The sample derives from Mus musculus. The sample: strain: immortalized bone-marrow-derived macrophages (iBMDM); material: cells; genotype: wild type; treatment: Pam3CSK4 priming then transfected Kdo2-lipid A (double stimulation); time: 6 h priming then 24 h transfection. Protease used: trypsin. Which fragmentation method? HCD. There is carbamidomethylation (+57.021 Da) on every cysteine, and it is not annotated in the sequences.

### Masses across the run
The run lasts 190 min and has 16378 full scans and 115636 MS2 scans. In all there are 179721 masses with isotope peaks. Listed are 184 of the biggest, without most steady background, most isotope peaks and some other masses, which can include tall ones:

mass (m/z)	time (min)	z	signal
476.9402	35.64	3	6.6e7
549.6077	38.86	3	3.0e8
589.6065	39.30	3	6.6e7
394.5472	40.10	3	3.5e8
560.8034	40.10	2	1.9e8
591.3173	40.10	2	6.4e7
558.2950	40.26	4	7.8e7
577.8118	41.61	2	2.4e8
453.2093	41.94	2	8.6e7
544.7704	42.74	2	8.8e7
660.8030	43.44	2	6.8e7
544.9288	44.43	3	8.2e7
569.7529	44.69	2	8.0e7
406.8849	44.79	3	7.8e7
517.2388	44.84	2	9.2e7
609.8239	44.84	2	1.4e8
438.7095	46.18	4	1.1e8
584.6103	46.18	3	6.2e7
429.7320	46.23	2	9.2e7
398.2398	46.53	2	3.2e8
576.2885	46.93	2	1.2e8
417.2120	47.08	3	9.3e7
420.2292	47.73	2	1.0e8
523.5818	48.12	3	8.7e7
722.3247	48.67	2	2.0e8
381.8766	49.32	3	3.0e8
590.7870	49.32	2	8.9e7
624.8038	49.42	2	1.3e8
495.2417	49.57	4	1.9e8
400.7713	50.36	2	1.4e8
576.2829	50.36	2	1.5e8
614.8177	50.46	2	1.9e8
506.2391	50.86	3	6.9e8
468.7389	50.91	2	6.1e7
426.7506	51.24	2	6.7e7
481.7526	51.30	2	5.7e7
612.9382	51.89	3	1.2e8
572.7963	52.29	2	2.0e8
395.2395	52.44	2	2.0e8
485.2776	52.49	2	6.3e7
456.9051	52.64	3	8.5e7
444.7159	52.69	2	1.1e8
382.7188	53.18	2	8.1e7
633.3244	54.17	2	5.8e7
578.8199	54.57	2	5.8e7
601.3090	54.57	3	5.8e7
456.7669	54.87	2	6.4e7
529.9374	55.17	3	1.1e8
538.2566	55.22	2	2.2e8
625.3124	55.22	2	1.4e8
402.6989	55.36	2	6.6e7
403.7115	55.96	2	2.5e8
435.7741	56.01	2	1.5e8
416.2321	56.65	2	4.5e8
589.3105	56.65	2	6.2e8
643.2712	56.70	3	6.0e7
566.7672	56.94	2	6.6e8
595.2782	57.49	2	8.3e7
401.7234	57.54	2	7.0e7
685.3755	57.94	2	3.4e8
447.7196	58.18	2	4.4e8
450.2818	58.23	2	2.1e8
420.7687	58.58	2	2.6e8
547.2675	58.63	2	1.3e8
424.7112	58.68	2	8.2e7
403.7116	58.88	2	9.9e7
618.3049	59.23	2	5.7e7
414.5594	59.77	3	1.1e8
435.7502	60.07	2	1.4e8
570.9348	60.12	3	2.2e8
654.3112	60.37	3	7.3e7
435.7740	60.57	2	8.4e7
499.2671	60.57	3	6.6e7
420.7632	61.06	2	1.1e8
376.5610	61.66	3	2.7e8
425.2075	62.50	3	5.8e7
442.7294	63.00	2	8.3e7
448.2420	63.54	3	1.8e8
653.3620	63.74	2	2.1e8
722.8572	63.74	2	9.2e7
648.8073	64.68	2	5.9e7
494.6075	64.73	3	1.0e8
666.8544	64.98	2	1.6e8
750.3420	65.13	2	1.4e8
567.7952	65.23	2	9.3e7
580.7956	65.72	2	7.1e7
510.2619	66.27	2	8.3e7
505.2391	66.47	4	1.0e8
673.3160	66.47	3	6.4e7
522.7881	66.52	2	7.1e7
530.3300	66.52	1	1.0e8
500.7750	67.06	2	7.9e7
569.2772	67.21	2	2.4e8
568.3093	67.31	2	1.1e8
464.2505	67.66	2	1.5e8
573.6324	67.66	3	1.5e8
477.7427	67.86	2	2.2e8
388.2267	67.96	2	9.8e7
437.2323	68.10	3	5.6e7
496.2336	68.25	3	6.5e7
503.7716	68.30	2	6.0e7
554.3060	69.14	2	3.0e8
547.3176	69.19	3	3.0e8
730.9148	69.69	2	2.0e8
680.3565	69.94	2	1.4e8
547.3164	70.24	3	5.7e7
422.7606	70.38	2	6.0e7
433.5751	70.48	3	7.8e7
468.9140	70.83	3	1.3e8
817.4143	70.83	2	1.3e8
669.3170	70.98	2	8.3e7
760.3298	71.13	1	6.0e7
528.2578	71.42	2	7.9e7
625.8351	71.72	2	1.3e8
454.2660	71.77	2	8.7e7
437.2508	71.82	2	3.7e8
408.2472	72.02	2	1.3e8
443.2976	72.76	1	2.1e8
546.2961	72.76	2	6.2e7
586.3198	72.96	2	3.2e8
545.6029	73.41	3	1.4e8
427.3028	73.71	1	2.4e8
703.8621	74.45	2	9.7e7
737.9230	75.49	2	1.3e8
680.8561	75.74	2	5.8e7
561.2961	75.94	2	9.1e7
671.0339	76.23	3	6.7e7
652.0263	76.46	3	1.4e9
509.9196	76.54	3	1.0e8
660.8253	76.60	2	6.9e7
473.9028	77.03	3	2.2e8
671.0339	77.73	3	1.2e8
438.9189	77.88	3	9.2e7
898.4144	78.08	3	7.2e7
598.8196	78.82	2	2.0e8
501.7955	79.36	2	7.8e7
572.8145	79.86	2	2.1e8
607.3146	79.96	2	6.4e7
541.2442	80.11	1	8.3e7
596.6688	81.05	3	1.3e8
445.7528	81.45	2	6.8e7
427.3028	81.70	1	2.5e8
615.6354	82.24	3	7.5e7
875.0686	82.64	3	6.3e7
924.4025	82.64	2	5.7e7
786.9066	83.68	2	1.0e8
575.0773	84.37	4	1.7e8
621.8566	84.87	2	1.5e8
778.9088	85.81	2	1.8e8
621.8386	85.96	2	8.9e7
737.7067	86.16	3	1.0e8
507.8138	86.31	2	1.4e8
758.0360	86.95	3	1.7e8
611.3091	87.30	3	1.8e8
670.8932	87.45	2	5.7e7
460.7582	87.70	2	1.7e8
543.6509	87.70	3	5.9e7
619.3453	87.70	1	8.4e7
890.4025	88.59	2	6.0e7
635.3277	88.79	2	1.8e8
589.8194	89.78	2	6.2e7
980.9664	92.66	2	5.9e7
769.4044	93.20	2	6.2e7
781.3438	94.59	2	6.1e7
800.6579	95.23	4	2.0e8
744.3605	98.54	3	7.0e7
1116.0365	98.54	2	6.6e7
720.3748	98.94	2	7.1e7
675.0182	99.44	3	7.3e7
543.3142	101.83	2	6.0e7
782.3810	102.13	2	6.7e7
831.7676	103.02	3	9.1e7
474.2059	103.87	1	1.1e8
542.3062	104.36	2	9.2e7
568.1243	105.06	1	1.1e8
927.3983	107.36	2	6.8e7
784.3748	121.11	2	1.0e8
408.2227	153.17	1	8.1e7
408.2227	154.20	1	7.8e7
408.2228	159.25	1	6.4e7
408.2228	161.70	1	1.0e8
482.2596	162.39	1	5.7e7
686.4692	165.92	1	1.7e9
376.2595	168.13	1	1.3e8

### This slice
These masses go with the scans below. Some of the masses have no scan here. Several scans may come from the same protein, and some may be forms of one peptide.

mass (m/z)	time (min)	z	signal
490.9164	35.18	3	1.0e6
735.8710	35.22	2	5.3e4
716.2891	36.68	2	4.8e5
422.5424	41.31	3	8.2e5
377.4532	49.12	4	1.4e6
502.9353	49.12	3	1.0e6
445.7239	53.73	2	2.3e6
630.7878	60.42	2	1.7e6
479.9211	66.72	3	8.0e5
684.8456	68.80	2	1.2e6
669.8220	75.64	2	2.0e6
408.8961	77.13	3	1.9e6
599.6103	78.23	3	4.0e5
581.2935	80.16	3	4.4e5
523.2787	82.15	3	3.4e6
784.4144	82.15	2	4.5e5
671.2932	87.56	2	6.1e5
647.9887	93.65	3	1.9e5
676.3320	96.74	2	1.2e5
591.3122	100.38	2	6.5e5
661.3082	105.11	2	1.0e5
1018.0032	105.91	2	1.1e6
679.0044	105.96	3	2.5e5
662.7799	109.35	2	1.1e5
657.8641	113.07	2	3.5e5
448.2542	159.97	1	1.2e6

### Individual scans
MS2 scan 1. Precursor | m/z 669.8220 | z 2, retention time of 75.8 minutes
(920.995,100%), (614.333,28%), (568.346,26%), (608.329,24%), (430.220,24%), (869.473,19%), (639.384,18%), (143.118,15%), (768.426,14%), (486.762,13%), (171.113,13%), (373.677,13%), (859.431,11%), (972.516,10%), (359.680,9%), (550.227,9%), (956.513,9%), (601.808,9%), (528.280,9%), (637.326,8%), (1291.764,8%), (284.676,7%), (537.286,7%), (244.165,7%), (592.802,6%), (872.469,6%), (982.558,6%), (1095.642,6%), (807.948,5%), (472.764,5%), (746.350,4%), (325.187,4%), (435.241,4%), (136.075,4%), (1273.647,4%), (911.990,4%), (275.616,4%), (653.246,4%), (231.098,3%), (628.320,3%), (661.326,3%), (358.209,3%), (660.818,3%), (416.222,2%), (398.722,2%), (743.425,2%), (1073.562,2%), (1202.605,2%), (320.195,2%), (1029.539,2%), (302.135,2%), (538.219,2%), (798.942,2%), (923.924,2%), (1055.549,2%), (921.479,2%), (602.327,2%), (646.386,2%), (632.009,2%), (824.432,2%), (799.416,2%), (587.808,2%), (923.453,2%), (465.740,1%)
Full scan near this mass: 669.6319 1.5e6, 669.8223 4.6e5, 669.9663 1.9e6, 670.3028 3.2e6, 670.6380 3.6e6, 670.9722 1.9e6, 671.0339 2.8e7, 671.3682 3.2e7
Sequence: QLFELCGTNEK
Probability: 60%
Not ruled out: other [40%]
Fragment assignments:
ion	m/z
prec-H2O²⁺	660.818

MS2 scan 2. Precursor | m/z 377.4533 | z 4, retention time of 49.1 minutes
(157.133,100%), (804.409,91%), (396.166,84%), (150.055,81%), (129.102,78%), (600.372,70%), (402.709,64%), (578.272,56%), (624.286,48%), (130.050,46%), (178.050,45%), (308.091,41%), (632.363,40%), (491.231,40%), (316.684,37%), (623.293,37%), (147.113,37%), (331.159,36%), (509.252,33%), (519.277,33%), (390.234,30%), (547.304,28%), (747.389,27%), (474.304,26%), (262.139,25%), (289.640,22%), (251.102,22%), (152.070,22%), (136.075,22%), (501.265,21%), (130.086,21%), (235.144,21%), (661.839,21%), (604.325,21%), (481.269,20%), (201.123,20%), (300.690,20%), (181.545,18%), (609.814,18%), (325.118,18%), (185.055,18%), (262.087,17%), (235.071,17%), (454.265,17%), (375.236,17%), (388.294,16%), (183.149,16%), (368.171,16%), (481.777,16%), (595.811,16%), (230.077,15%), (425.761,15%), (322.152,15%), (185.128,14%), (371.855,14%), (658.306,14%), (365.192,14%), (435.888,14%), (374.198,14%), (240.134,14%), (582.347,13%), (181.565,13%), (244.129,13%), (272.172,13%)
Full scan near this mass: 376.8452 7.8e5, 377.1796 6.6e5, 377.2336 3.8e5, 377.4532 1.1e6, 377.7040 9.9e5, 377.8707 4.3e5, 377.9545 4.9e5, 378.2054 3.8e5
Sequence: ALDNDQHLPDKLK
Probability: 99%
Fragment assignments:
ion	m/z
y1	147.113
y3	388.294
y5	600.372
y5²⁺	300.690
y7²⁺	425.761
y9²⁺	547.304
y10²⁺	604.325
y11²⁺	661.839
b2	185.128
y1-H2O	129.102
y1-NH3	130.086
y10-NH3²⁺	595.811
a2	157.133
internal LPDK	454.265

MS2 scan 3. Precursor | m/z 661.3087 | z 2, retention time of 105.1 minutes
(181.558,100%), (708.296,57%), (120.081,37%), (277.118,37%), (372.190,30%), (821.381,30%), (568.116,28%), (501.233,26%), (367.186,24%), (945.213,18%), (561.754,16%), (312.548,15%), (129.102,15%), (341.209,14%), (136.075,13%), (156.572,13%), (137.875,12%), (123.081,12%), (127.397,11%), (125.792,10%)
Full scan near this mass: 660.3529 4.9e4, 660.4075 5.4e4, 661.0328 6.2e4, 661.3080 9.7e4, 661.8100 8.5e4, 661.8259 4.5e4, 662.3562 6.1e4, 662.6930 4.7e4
Sequence: (pyro)-QLFELCGTNEK
Probability: 90%
Fragment assignments:
ion	m/z
y6	708.296
y7	821.381
b3	372.190
b4	501.233
y1-H2O	129.102
imm F	120.081

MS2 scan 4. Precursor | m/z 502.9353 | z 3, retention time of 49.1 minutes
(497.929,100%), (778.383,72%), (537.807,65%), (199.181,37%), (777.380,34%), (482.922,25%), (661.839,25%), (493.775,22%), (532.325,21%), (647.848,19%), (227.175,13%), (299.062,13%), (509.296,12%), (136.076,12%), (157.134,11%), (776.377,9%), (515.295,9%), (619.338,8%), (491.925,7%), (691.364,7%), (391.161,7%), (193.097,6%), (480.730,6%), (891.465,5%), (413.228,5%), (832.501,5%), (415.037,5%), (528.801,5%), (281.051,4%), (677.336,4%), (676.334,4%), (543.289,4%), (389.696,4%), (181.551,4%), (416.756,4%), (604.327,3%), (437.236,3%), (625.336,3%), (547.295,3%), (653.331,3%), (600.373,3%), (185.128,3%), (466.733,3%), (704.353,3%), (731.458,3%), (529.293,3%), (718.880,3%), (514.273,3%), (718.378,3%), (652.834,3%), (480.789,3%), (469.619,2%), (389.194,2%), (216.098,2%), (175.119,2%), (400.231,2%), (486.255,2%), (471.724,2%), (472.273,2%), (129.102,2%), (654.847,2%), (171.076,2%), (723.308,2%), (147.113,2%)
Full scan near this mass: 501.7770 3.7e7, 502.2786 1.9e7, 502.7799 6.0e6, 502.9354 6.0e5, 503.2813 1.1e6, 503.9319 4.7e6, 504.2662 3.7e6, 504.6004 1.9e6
Same neutral mass as scan 2, at another charge and at about the same time. Recurring here: that scan's b2, y1, y5, y10²⁺ and y11²⁺.
Sequence: ALDNDQHLPDKLK
Probability: 90%
Fragment assignments:
ion	m/z
y1	147.113
y5	600.373
y10²⁺	604.327
y11²⁺	661.839
y12²⁺	718.378
b2	185.128
y1-H2O	129.102
y7-H2O	832.501
y7-H2O²⁺	416.756
y8-H2O²⁺	480.789
y11-H2O²⁺	652.834
y11-NH3²⁺	653.331
a2	157.134
y12²⁺ M+1	718.880

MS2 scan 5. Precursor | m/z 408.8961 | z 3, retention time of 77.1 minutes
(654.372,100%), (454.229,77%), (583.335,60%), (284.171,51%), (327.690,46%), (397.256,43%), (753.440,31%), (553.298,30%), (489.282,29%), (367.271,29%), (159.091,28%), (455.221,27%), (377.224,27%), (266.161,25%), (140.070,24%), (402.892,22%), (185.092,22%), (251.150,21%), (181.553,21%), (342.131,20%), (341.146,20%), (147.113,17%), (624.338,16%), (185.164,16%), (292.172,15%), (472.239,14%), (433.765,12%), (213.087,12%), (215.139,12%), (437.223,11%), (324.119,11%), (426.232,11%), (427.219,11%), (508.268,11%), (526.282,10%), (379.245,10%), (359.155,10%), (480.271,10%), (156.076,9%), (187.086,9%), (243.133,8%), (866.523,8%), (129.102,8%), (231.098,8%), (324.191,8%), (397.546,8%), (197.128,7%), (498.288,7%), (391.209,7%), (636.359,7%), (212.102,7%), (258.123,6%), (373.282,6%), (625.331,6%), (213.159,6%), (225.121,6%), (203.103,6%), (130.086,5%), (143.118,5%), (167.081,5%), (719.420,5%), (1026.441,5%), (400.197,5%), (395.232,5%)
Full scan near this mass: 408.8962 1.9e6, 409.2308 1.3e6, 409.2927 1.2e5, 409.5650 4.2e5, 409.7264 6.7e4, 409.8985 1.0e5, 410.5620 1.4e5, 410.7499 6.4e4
Sequence: QTELVAWLHK
Probability: 99%
Fragment assignments:
ion	m/z
y1	147.113
y2	284.171
y3	397.256
y4	583.335
y4²⁺	292.172
y5	654.372
y5²⁺	327.690
y6	753.440
y6²⁺	377.224
y7	866.523
y7²⁺	433.765
y8²⁺	498.288
b3	359.155
b4	472.239
y1-H2O	129.102
y1-NH3	130.086
y2-H2O	266.161
y3-H2O	379.245
y8-H2O²⁺	489.282
b2-H2O	212.102
b2-NH3	213.087
b3-H2O	341.146
b3-NH3	342.131
b4-H2O	454.229
b5-H2O	553.298
b6-H2O	624.338
prec-H2O³⁺	402.892
internal LV-CO	185.164
internal TE-CO	203.103
internal LV	213.159
internal EL-CO	215.139
internal EL-H2O	225.121
internal TE	231.098
internal EL	243.133
internal LH	251.150
internal AW	258.123
internal AWLH	508.268
imm W	159.091

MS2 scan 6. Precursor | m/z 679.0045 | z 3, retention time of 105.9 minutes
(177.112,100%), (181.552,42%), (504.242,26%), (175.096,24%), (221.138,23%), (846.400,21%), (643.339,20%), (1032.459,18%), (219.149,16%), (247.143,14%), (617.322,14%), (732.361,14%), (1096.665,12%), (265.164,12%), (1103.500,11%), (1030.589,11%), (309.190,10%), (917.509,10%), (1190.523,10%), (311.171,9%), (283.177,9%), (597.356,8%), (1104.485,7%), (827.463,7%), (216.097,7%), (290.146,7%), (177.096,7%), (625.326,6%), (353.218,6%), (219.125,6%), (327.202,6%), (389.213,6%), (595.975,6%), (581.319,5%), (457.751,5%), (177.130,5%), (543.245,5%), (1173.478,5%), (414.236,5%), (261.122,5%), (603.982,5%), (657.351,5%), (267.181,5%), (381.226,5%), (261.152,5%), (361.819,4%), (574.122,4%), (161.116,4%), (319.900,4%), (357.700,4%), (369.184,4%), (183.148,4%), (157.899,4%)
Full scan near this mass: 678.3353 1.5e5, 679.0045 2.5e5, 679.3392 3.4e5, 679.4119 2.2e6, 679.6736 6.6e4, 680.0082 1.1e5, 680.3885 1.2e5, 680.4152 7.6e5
Sequence: VFVDLASISAGENDIDVDR
Probability: 99%
Fragment assignments:
ion	m/z
y2	290.146
y3	389.213
y4	504.242
y5	617.322
y6	732.361
y7	846.400
y9	1032.459
y10	1103.500
y11	1190.523
b2	247.143
y10-H2O²⁺	543.245
b8-H2O	827.463
a2	219.149
internal SAG	216.097

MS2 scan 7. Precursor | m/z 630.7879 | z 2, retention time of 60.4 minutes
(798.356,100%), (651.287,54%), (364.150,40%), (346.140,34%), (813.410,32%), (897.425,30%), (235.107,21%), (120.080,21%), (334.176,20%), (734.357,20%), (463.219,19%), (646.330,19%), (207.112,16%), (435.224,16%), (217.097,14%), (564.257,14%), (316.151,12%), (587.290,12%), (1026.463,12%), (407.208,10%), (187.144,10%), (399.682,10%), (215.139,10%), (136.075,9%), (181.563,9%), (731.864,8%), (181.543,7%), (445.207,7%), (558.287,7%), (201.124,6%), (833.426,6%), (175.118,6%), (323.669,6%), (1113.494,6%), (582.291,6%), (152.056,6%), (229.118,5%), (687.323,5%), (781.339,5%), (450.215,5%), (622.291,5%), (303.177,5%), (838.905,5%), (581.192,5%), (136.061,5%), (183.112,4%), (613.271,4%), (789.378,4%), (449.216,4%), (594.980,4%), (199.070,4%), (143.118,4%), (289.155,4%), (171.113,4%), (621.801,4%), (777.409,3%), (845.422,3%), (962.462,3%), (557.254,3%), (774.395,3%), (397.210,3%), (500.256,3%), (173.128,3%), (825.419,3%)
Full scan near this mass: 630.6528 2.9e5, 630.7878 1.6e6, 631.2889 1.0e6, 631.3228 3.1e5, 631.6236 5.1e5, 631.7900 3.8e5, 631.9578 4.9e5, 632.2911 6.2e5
Sequence: FSEVFSNM(ox)QR
Probability: 99%
Fragment assignments:
ion	m/z
y1	175.118
y2	303.177
y3	450.215
y4	564.257
y5	651.287
y6	798.356
y6²⁺	399.682
y7	897.425
y7²⁺	449.216
y8	1026.463
y9	1113.494
y9²⁺	557.254
b2	235.107
b3	364.150
b4	463.219
y4-CH4SO	500.256
y5-CH4SO	587.290
y6-CH4SO	734.357
y6-NH3	781.339
y7-CH4SO	833.426
b2-H2O	217.097
b3-H2O	346.140
b4-H2O	445.207
a2	207.112
a4	435.224
internal EV-CO	201.124
internal EV	229.118
internal SEV	316.151
internal VFS	334.176
imm F	120.080

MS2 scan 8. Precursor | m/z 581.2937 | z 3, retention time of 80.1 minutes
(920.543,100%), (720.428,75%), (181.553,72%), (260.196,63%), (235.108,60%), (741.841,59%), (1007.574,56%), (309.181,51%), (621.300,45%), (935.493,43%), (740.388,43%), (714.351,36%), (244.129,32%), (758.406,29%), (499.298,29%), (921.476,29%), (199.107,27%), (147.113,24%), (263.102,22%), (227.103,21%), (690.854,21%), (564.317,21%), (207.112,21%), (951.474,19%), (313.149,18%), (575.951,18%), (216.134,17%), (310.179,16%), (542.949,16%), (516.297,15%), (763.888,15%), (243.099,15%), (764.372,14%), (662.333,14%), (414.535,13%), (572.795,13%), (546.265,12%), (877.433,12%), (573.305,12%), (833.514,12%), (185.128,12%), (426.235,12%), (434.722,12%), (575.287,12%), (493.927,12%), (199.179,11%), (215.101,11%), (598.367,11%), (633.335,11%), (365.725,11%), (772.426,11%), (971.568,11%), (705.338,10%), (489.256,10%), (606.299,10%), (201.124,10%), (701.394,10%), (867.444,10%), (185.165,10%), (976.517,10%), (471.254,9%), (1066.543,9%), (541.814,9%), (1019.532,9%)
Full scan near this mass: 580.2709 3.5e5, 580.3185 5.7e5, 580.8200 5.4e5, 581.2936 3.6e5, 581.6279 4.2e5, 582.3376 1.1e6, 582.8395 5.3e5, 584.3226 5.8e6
Sequence: DFVDKYDELKNDLK
Probability: 99%
Fragment assignments:
ion	m/z
y1	147.113
y2	260.196
y5²⁺	309.181
y6²⁺	365.725
y10²⁺	633.335
y11²⁺	690.854
y12²⁺	740.388
y12³⁺	493.927
y13³⁺	542.949
b2	263.102
b12²⁺	741.841
y4-H2O	471.254
a2	235.108
prec-H2O³⁺	575.287

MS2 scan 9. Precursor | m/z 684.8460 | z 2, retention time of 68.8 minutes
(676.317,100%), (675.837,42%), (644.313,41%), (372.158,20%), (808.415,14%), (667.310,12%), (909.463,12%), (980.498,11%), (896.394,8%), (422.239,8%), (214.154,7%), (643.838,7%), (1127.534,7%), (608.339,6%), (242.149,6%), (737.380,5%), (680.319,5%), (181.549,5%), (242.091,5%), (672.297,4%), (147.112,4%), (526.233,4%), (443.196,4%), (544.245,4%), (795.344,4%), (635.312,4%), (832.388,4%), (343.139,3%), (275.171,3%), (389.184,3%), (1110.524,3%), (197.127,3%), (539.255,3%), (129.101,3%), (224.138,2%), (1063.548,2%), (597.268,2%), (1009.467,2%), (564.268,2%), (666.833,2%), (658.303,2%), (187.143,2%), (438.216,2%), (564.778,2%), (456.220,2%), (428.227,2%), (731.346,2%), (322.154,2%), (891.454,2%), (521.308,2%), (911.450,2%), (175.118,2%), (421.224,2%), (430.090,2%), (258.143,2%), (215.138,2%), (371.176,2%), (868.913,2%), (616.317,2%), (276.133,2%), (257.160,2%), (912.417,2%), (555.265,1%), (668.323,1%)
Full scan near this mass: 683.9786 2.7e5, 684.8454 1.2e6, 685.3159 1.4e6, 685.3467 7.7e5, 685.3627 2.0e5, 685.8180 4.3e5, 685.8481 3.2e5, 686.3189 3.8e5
Sequence: QLM(ox)ATAESVFQK
Probability: 99%
Fragment assignments:
ion	m/z
y1	147.112
y2	275.171
y3	422.239
y4	521.308
y5	608.339
y6	737.380
y7	808.415
y8	909.463
y9	980.498
y10	1127.534
y10²⁺	564.268
b2	242.149
b3	389.184
y1-H2O	129.101
y2-H2O	257.160
y2-NH3	258.143
y8-H2O	891.454
y10-H2O²⁺	555.265
b2-H2O	224.138
b3-H2O	371.176
b3-NH3	372.158
b4-NH3	443.196
b5-NH3	544.245
a2	214.154
prec-H2O²⁺	675.837

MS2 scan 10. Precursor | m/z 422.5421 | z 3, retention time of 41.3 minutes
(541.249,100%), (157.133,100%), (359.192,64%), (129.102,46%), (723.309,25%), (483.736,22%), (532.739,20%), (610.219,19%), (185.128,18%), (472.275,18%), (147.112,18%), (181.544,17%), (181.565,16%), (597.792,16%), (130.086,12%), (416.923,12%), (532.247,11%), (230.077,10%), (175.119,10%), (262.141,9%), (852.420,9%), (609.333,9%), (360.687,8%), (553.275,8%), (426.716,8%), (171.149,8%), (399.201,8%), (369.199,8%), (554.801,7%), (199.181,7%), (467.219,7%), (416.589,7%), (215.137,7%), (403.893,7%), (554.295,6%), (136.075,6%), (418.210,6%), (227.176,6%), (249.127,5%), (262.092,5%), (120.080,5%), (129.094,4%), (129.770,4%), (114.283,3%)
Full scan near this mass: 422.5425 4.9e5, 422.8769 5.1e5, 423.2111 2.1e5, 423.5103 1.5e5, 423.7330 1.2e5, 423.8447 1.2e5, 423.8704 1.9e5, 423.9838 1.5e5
Compared with scan 4, this peptide measures about 241.18 Da lighter. The peaks in common include scan 4's b2 and y1. Shifted by that mass, divided by the ion's charge: scan 4's y5 to 359.192 (y3 here), y10²⁺ to 483.736 (y8²⁺ here), y11²⁺ to 541.249 (y9²⁺ here), y12²⁺ to 597.792 (y10²⁺ here).
Sequence: ALDNDQHLPDK
Probability: 99%
Fragment assignments:
ion	m/z
y1	147.112
y2	262.141
y3	359.192
y4	472.275
y5	609.333
y6²⁺	369.199
y7	852.420
y7²⁺	426.716
y8²⁺	483.736
y9²⁺	541.249
y10²⁺	597.792
b2	185.128
y1-H2O	129.102
y1-NH3	130.086
y6-NH3²⁺	360.687
y9-H2O²⁺	532.247
y9-NH3²⁺	532.739
a2	157.133
internal DN	230.077

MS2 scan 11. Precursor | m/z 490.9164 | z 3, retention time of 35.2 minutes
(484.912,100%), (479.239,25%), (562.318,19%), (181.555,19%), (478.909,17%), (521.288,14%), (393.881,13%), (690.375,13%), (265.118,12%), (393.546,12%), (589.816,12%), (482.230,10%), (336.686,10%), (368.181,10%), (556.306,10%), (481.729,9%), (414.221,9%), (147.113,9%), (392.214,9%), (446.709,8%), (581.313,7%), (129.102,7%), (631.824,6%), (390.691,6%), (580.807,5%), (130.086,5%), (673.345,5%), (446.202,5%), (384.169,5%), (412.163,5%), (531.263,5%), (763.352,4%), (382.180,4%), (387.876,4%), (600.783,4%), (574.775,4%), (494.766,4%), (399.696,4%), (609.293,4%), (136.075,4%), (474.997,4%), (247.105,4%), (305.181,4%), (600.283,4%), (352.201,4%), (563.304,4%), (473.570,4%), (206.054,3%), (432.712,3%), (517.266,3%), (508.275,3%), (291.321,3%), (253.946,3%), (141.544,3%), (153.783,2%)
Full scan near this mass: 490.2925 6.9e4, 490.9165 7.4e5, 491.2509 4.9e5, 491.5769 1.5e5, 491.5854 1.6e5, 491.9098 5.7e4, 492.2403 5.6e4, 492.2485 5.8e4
Sequence: EYHTLHQAVSSAK
Probability: 99%
Fragment assignments:
ion	m/z
y1	147.113
y3	305.181
y4	392.214
y6	562.318
y7	690.375
y8²⁺	414.221
y10²⁺	521.288
y11²⁺	589.816
y11³⁺	393.546
y1-H2O	129.102
y1-NH3	130.086
y7-NH3	673.345
y7-H2O²⁺	336.686
y11-H2O²⁺	580.807
b3-H2O	412.163
b6-H2O	763.352
b6-H2O²⁺	382.180
b8-H2O²⁺	481.729
b9-H2O²⁺	531.263
b10-H2O²⁺	574.775
a2	265.118
prec-H2O³⁺	484.912
imm Y	136.075
y11³⁺ M+1	393.881
b8-H2O²⁺ M+1	482.230
y11-H2O²⁺ M+1	581.313

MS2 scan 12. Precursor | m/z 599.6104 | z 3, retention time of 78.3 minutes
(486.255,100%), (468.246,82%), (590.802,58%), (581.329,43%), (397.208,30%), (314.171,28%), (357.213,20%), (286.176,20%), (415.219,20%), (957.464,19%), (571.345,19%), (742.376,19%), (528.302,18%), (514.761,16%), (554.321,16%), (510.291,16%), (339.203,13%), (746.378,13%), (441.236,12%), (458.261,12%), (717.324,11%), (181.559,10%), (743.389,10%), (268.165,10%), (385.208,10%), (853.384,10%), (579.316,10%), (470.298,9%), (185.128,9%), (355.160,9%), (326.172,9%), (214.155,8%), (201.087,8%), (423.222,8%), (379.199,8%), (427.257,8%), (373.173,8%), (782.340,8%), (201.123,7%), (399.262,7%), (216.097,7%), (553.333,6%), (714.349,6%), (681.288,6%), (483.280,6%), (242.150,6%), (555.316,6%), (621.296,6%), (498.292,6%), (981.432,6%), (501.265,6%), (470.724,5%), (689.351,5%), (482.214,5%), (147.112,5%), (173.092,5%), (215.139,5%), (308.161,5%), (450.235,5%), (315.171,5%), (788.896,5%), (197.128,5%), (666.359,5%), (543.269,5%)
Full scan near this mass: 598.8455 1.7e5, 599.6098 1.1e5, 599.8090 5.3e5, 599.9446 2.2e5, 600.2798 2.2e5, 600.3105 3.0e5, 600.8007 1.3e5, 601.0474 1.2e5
Sequence: CTVQDLVQATSACESK
Probability: 90%
Fragment assignments:
ion	m/z
y1	147.112
y6	681.288
y7	782.340
y8	853.384
y9	981.432
b6	717.324
y3-H2O²⁺	173.092
y9-H2O²⁺	482.214

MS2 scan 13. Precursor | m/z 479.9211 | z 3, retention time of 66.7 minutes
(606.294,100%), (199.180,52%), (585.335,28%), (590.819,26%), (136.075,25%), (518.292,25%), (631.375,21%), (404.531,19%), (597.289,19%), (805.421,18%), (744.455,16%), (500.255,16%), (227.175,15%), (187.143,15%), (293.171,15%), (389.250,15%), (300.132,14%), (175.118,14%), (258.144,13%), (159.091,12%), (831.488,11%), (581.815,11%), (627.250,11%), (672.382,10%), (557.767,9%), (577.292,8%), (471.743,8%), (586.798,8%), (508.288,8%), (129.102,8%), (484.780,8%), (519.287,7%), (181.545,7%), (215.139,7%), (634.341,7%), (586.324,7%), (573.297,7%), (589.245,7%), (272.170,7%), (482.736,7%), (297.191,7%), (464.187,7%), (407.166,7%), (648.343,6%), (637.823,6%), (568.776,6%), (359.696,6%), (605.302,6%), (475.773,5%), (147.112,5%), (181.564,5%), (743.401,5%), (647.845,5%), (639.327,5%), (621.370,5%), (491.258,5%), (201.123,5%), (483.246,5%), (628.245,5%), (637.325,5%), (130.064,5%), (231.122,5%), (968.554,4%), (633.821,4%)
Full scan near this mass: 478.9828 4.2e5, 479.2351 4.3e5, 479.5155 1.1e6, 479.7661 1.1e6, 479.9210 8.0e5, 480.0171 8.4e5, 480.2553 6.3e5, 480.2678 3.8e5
Sequence: LLPDGHGYPEALR
Probability: 99%
Fragment assignments:
ion	m/z
y1	175.118
y5	585.335
y5²⁺	293.171
y7	805.421
y8²⁺	471.743
y9²⁺	500.255
y10²⁺	557.767
y11²⁺	606.294
y11³⁺	404.531
b2	227.175
y11-H2O²⁺	597.289
a2	199.180
internal PDGH	407.166
internal PDGHG	464.187
internal PDGHGY	627.250
imm Y	136.075

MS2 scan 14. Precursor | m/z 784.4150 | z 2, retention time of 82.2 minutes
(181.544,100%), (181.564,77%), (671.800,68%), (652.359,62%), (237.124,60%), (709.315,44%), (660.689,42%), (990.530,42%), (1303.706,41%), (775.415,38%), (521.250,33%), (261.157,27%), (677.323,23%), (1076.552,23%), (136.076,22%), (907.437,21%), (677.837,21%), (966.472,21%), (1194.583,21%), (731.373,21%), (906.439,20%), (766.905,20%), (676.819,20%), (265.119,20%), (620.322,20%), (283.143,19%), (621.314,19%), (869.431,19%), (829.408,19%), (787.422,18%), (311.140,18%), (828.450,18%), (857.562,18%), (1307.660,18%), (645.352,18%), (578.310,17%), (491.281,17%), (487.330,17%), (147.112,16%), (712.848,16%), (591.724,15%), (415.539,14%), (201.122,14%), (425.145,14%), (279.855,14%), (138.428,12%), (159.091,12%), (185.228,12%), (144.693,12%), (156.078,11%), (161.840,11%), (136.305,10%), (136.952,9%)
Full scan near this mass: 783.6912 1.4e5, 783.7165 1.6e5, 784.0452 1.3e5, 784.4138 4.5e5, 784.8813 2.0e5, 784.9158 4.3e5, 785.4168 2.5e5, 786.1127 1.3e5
Sequence: TYSTEELKELLNK
Probability: 99%
Fragment assignments:
ion	m/z
y1	147.112
y2	261.157
y4	487.330
y7	857.562
y11	1303.706
y11²⁺	652.359
b2	265.119
b10	1194.583
b11	1307.660
a2	237.124
prec-H2O²⁺	775.415
imm Y	136.076

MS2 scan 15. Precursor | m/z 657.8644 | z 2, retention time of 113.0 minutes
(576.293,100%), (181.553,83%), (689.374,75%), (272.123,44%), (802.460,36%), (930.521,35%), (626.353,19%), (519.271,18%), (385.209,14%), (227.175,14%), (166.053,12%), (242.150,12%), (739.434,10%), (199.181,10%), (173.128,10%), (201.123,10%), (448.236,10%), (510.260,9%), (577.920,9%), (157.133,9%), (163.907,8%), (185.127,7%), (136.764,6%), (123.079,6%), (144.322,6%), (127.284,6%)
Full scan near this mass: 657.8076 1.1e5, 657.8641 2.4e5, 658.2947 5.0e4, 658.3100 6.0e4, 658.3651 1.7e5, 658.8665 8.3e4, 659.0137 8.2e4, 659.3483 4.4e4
Sequence: GDVIQLLGALCR
Probability: 99%
Fragment assignments:
ion	m/z
y3	448.236
y4	519.271
y5	576.293
y6	689.374
y7	802.460
y8	930.521
b3	272.123
b4	385.209
b6	626.353
b7	739.434
internal AL-CO	157.133
internal AL	185.127
internal LL-CO	199.181
internal LL	227.175
internal IQ	242.150

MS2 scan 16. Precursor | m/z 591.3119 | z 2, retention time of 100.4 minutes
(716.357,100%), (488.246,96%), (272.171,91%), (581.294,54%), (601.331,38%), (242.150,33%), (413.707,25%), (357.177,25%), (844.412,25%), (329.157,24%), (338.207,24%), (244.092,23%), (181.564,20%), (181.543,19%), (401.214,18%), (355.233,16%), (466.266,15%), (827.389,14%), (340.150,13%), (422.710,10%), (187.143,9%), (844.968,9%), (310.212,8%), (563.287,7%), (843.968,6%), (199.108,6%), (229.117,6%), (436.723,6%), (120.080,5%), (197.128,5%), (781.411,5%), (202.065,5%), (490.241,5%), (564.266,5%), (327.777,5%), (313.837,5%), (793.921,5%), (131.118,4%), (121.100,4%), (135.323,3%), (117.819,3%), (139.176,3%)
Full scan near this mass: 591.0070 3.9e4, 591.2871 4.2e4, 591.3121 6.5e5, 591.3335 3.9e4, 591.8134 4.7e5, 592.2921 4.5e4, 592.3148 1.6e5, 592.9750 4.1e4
Sequence: (pyro)-QLLQDISEPR
Probability: 99%
Fragment assignments:
ion	m/z
y2	272.171
y3	401.214
y4	488.246
y5	601.331
y6	716.357
y7	844.412
y7²⁺	422.710
b3	338.207
b4	466.266
b5	581.294
b7	781.411
y7-NH3	827.389
y7-H2O²⁺	413.707
b5-H2O	563.287
b5-NH3	564.266
a2	197.128
a3	310.212
internal DI	229.117
internal LQ	242.150
internal QD	244.092
internal LLQ	355.233
internal LQD	357.177

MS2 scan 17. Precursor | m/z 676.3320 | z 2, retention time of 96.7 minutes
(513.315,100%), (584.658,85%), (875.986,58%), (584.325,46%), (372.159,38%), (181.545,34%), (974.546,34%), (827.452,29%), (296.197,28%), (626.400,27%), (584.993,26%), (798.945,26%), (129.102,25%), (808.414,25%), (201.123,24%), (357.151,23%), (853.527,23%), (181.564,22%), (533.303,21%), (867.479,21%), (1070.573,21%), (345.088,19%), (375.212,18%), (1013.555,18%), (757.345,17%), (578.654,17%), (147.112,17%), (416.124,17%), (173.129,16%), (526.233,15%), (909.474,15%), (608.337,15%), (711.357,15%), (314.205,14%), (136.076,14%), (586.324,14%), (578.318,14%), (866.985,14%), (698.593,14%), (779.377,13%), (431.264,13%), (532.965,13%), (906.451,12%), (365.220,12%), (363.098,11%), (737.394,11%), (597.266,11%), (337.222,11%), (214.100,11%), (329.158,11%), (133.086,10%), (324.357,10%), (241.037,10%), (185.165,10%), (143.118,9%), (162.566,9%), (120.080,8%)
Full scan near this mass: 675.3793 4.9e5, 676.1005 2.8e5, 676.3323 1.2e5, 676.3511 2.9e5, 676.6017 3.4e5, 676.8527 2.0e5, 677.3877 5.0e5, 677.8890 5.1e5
Against scan 9, the neutral mass is about 17.03 Da lighter. The peaks in common include scan 9's y1, y5, y6, y7 and y8. Moved by the same mass: scan 9's b3 to 372.159.
Sequence: (pyro)-QLM(ox)ATAESVFQK
Probability: 90%
Fragment assignments:
ion	m/z
y1	147.112
y5	608.337
y6	737.394
y7	808.414
y8	909.474
b3	372.159
y1-H2O	129.102
b5-H2O	526.233
b6-H2O	597.266
imm F	120.080

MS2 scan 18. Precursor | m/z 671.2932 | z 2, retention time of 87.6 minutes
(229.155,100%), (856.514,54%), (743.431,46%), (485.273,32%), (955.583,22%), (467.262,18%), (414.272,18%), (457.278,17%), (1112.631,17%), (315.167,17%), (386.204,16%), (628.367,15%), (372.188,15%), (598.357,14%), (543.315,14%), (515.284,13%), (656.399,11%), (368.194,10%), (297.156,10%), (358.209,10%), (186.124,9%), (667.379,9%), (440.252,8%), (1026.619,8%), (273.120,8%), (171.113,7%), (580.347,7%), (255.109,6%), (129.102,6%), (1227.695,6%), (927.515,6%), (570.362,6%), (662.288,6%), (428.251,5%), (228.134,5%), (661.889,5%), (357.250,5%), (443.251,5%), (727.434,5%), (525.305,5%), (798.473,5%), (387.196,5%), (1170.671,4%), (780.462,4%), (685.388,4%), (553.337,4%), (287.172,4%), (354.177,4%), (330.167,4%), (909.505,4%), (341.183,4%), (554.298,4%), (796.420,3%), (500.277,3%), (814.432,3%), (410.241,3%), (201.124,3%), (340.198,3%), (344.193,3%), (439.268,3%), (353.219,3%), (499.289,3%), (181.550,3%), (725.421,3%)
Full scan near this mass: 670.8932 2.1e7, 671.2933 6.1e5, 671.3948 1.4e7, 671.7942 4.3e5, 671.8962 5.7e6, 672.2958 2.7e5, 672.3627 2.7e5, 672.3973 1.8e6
Sequence: QM(ox)EDFLDNWK
Probability: 60%
Not ruled out: other [40%]
Fragment assignments:
ion	m/z
y1-H2O	129.102
prec-H2O²⁺	662.288
Probable second peptide in the scan: LGGSAVISLEGKPL [z=2] - b2 171.113, b3 228.134, y2 229.155, b4 315.167, y3 357.250, b5 386.204, y4 414.272, b6 485.273, y5 543.315, b7 598.357, y6 656.399, b8 685.388, y7 743.431, b9 798.473, y8 856.514, b10 927.515, y9 955.583, y10 1026.619, b12 1112.631, y12 1170.671, y13 1227.695

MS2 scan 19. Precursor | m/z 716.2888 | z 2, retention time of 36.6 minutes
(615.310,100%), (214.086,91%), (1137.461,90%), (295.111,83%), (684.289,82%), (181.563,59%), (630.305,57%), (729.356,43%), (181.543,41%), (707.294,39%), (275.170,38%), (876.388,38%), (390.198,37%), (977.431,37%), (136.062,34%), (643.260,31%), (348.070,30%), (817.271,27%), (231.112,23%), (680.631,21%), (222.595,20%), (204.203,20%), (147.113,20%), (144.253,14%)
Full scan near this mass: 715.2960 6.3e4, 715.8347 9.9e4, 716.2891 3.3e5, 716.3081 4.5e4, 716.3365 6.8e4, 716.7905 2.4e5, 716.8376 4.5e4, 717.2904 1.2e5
Sequence: FM(ox)CTM(ox)NPQDQK
Probability: 99%
Fragment assignments:
ion	m/z
y1	147.113
y2	275.170
y3	390.198
y5	615.310
y6	729.356
y7	876.388
y8	977.431
y9	1137.461
b2	295.111
b6	817.271
b2-CH4SO	231.112
prec-CH4SO²⁺	684.289
prec-H2O²⁺	707.294

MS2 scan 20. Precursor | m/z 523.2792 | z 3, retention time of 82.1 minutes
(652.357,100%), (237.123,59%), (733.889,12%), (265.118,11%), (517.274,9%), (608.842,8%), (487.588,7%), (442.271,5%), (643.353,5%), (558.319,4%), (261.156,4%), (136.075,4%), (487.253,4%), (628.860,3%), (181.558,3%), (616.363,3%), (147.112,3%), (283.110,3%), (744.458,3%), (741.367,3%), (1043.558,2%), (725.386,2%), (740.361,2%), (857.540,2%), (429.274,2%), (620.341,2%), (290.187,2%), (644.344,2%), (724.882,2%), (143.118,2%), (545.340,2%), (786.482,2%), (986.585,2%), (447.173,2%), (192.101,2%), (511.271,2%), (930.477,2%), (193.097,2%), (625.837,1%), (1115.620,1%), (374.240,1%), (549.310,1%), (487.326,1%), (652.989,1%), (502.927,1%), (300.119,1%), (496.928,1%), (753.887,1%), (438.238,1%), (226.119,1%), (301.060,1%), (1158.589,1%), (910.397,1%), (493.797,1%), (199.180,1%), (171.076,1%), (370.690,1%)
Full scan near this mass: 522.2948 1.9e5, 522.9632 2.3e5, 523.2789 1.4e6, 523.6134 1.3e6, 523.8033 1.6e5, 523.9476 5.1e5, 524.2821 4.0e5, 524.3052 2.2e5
The same neutral mass as scan 14, at another charge and at about the same time. Recurring here: scan 14's b2, y1, y2, y4 and y11²⁺.
Sequence: TYSTEELKELLNK
Probability: 99%
Fragment assignments:
ion	m/z
y1	147.112
y2	261.156
y3	374.240
y4	487.326
y5	616.363
y6	744.458
y7	857.540
y7²⁺	429.274
y8	986.585
y8²⁺	493.797
y9	1115.620
y9²⁺	558.319
y10²⁺	608.842
y11²⁺	652.357
y12²⁺	733.889
b2	265.118
y9-H2O²⁺	549.310
y11-H2O²⁺	643.353
y12-H2O²⁺	724.882
a2	237.123
prec-H2O³⁺	517.274
internal STEE	447.173
imm Y	136.075
y12-H2O²⁺ M+1	725.386

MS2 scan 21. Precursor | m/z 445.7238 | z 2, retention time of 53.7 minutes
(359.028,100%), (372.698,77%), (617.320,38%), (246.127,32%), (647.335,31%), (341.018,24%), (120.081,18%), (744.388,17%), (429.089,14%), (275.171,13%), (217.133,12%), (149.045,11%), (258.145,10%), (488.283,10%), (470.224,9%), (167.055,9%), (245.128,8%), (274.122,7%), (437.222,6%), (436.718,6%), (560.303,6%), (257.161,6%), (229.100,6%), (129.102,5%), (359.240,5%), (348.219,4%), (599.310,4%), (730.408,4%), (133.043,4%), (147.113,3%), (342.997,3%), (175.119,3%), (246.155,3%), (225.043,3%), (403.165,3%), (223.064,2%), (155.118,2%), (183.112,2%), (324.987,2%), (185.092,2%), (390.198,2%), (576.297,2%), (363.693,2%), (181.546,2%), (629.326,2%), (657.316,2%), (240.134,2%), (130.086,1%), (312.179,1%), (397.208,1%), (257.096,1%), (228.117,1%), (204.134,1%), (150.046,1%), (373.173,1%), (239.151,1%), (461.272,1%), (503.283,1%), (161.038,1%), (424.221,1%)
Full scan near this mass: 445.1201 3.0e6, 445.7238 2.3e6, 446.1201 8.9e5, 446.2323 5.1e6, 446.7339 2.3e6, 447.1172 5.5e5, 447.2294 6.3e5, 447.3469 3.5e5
Sequence: CLEELAR
Probability: 99%
Fragment assignments:
ion	m/z
y1	175.119
y2	246.155
y3	359.240
y4	488.283
y5	617.320
y6	730.408
b2	274.122
b3	403.165
y5-H2O	599.310
a1	133.043
a2	246.127
prec-H2O²⁺	436.718
prec-H2O²⁺ M+1	437.222

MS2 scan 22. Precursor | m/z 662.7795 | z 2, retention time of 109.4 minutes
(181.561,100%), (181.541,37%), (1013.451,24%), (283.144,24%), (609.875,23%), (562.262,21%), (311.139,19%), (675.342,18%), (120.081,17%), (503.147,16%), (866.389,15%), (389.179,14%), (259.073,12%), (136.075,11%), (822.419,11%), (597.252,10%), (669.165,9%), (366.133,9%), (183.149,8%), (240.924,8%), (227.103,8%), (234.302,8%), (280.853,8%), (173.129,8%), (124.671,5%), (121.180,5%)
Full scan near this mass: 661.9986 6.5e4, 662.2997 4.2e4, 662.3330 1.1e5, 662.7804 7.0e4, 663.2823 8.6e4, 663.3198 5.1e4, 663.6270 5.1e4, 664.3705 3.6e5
Sequence: (pyro)-QM(ox)EDFLDNWK
Probability: 90%
Fragment assignments:
ion	m/z
y4	562.262
y5	675.342
y6	822.419
b2	259.073
b4	503.147
imm F	120.081

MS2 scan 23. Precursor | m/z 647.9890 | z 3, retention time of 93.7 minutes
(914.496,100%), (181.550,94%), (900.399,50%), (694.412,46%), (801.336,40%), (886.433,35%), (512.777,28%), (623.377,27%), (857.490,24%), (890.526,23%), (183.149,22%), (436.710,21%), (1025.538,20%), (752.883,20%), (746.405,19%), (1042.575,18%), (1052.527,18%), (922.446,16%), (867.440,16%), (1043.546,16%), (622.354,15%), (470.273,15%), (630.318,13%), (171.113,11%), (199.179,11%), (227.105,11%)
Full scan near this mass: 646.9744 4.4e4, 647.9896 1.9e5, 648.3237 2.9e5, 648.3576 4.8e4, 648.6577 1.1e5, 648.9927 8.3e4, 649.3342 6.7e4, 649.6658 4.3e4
Sequence: VACFHDAVQGYASLLYK
Probability: 90%
Fragment assignments:
ion	m/z
y5	623.377
y6	694.412
y7	857.490
y8	914.496
y9	1042.575
y15²⁺	886.433
b2	171.113
b7	801.336
b8	900.399
y9-NH3	1025.538
y9-H2O²⁺	512.777

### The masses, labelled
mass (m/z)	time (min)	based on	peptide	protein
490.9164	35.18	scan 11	EYHTLHQAVSSAK	Rnf213
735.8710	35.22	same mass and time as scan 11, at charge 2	EYHTLHQAVSSAK	Rnf213
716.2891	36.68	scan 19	FM(ox)CTM(ox)NPQDQK	Rnf213
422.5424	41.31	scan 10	ALDNDQHLPDK	Rnf213
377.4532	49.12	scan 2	ALDNDQHLPDKLK	Rnf213
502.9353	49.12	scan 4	ALDNDQHLPDKLK	Rnf213
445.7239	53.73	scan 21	CLEELAR	Rnf213
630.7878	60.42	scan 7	FSEVFSNM(ox)QR	Rnf213
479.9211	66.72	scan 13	LLPDGHGYPEALR	Rnf213
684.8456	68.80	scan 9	QLM(ox)ATAESVFQK	Rnf213
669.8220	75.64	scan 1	QLFELCGTNEK (uncertain)	Rnf213, if the peptide is right
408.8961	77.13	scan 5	QTELVAWLHK	Rnf213
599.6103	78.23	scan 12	CTVQDLVQATSACESK	Rnf213
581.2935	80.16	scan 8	DFVDKYDELKNDLK	Rnf213
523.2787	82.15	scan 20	TYSTEELKELLNK	Rnf213
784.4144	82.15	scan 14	TYSTEELKELLNK	Rnf213
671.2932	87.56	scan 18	QM(ox)EDFLDNWK (uncertain)	Rnf213, if the peptide is right
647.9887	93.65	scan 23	VACFHDAVQGYASLLYK	Rnf213
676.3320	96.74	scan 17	(pyro)-QLM(ox)ATAESVFQK	Rnf213
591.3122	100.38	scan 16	(pyro)-QLLQDISEPR	Rnf213
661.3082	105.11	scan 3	(pyro)-QLFELCGTNEK	Rnf213
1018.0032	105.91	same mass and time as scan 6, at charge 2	VFVDLASISAGENDIDVDR	Rnf213
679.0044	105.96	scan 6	VFVDLASISAGENDIDVDR	Rnf213
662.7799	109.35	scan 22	(pyro)-QM(ox)EDFLDNWK	Rnf213
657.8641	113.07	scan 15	GDVIQLLGALCR	Rnf213
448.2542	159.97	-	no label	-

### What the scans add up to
- Scans 2, 3, 4, 5, 6, 7, 8, 9, 10, 11, 12, 13, 14, 15, 16, 17, 19, 20, 21, 22 and 23: 18 peptides of E3 ubiquitin-protein ligase RNF213 (Rnf213, E9Q555). These scans cover residues 1036-1046, 1057-1068, 1272-1296, 1308-1320, 1368-1377, 1380-1396, 1406-1441, 1461-1473, 1529-1554, 1573-1582, 1629-1650 and 1698-1713 of its 5148 residues. Scans 1 and 18 may belong here too.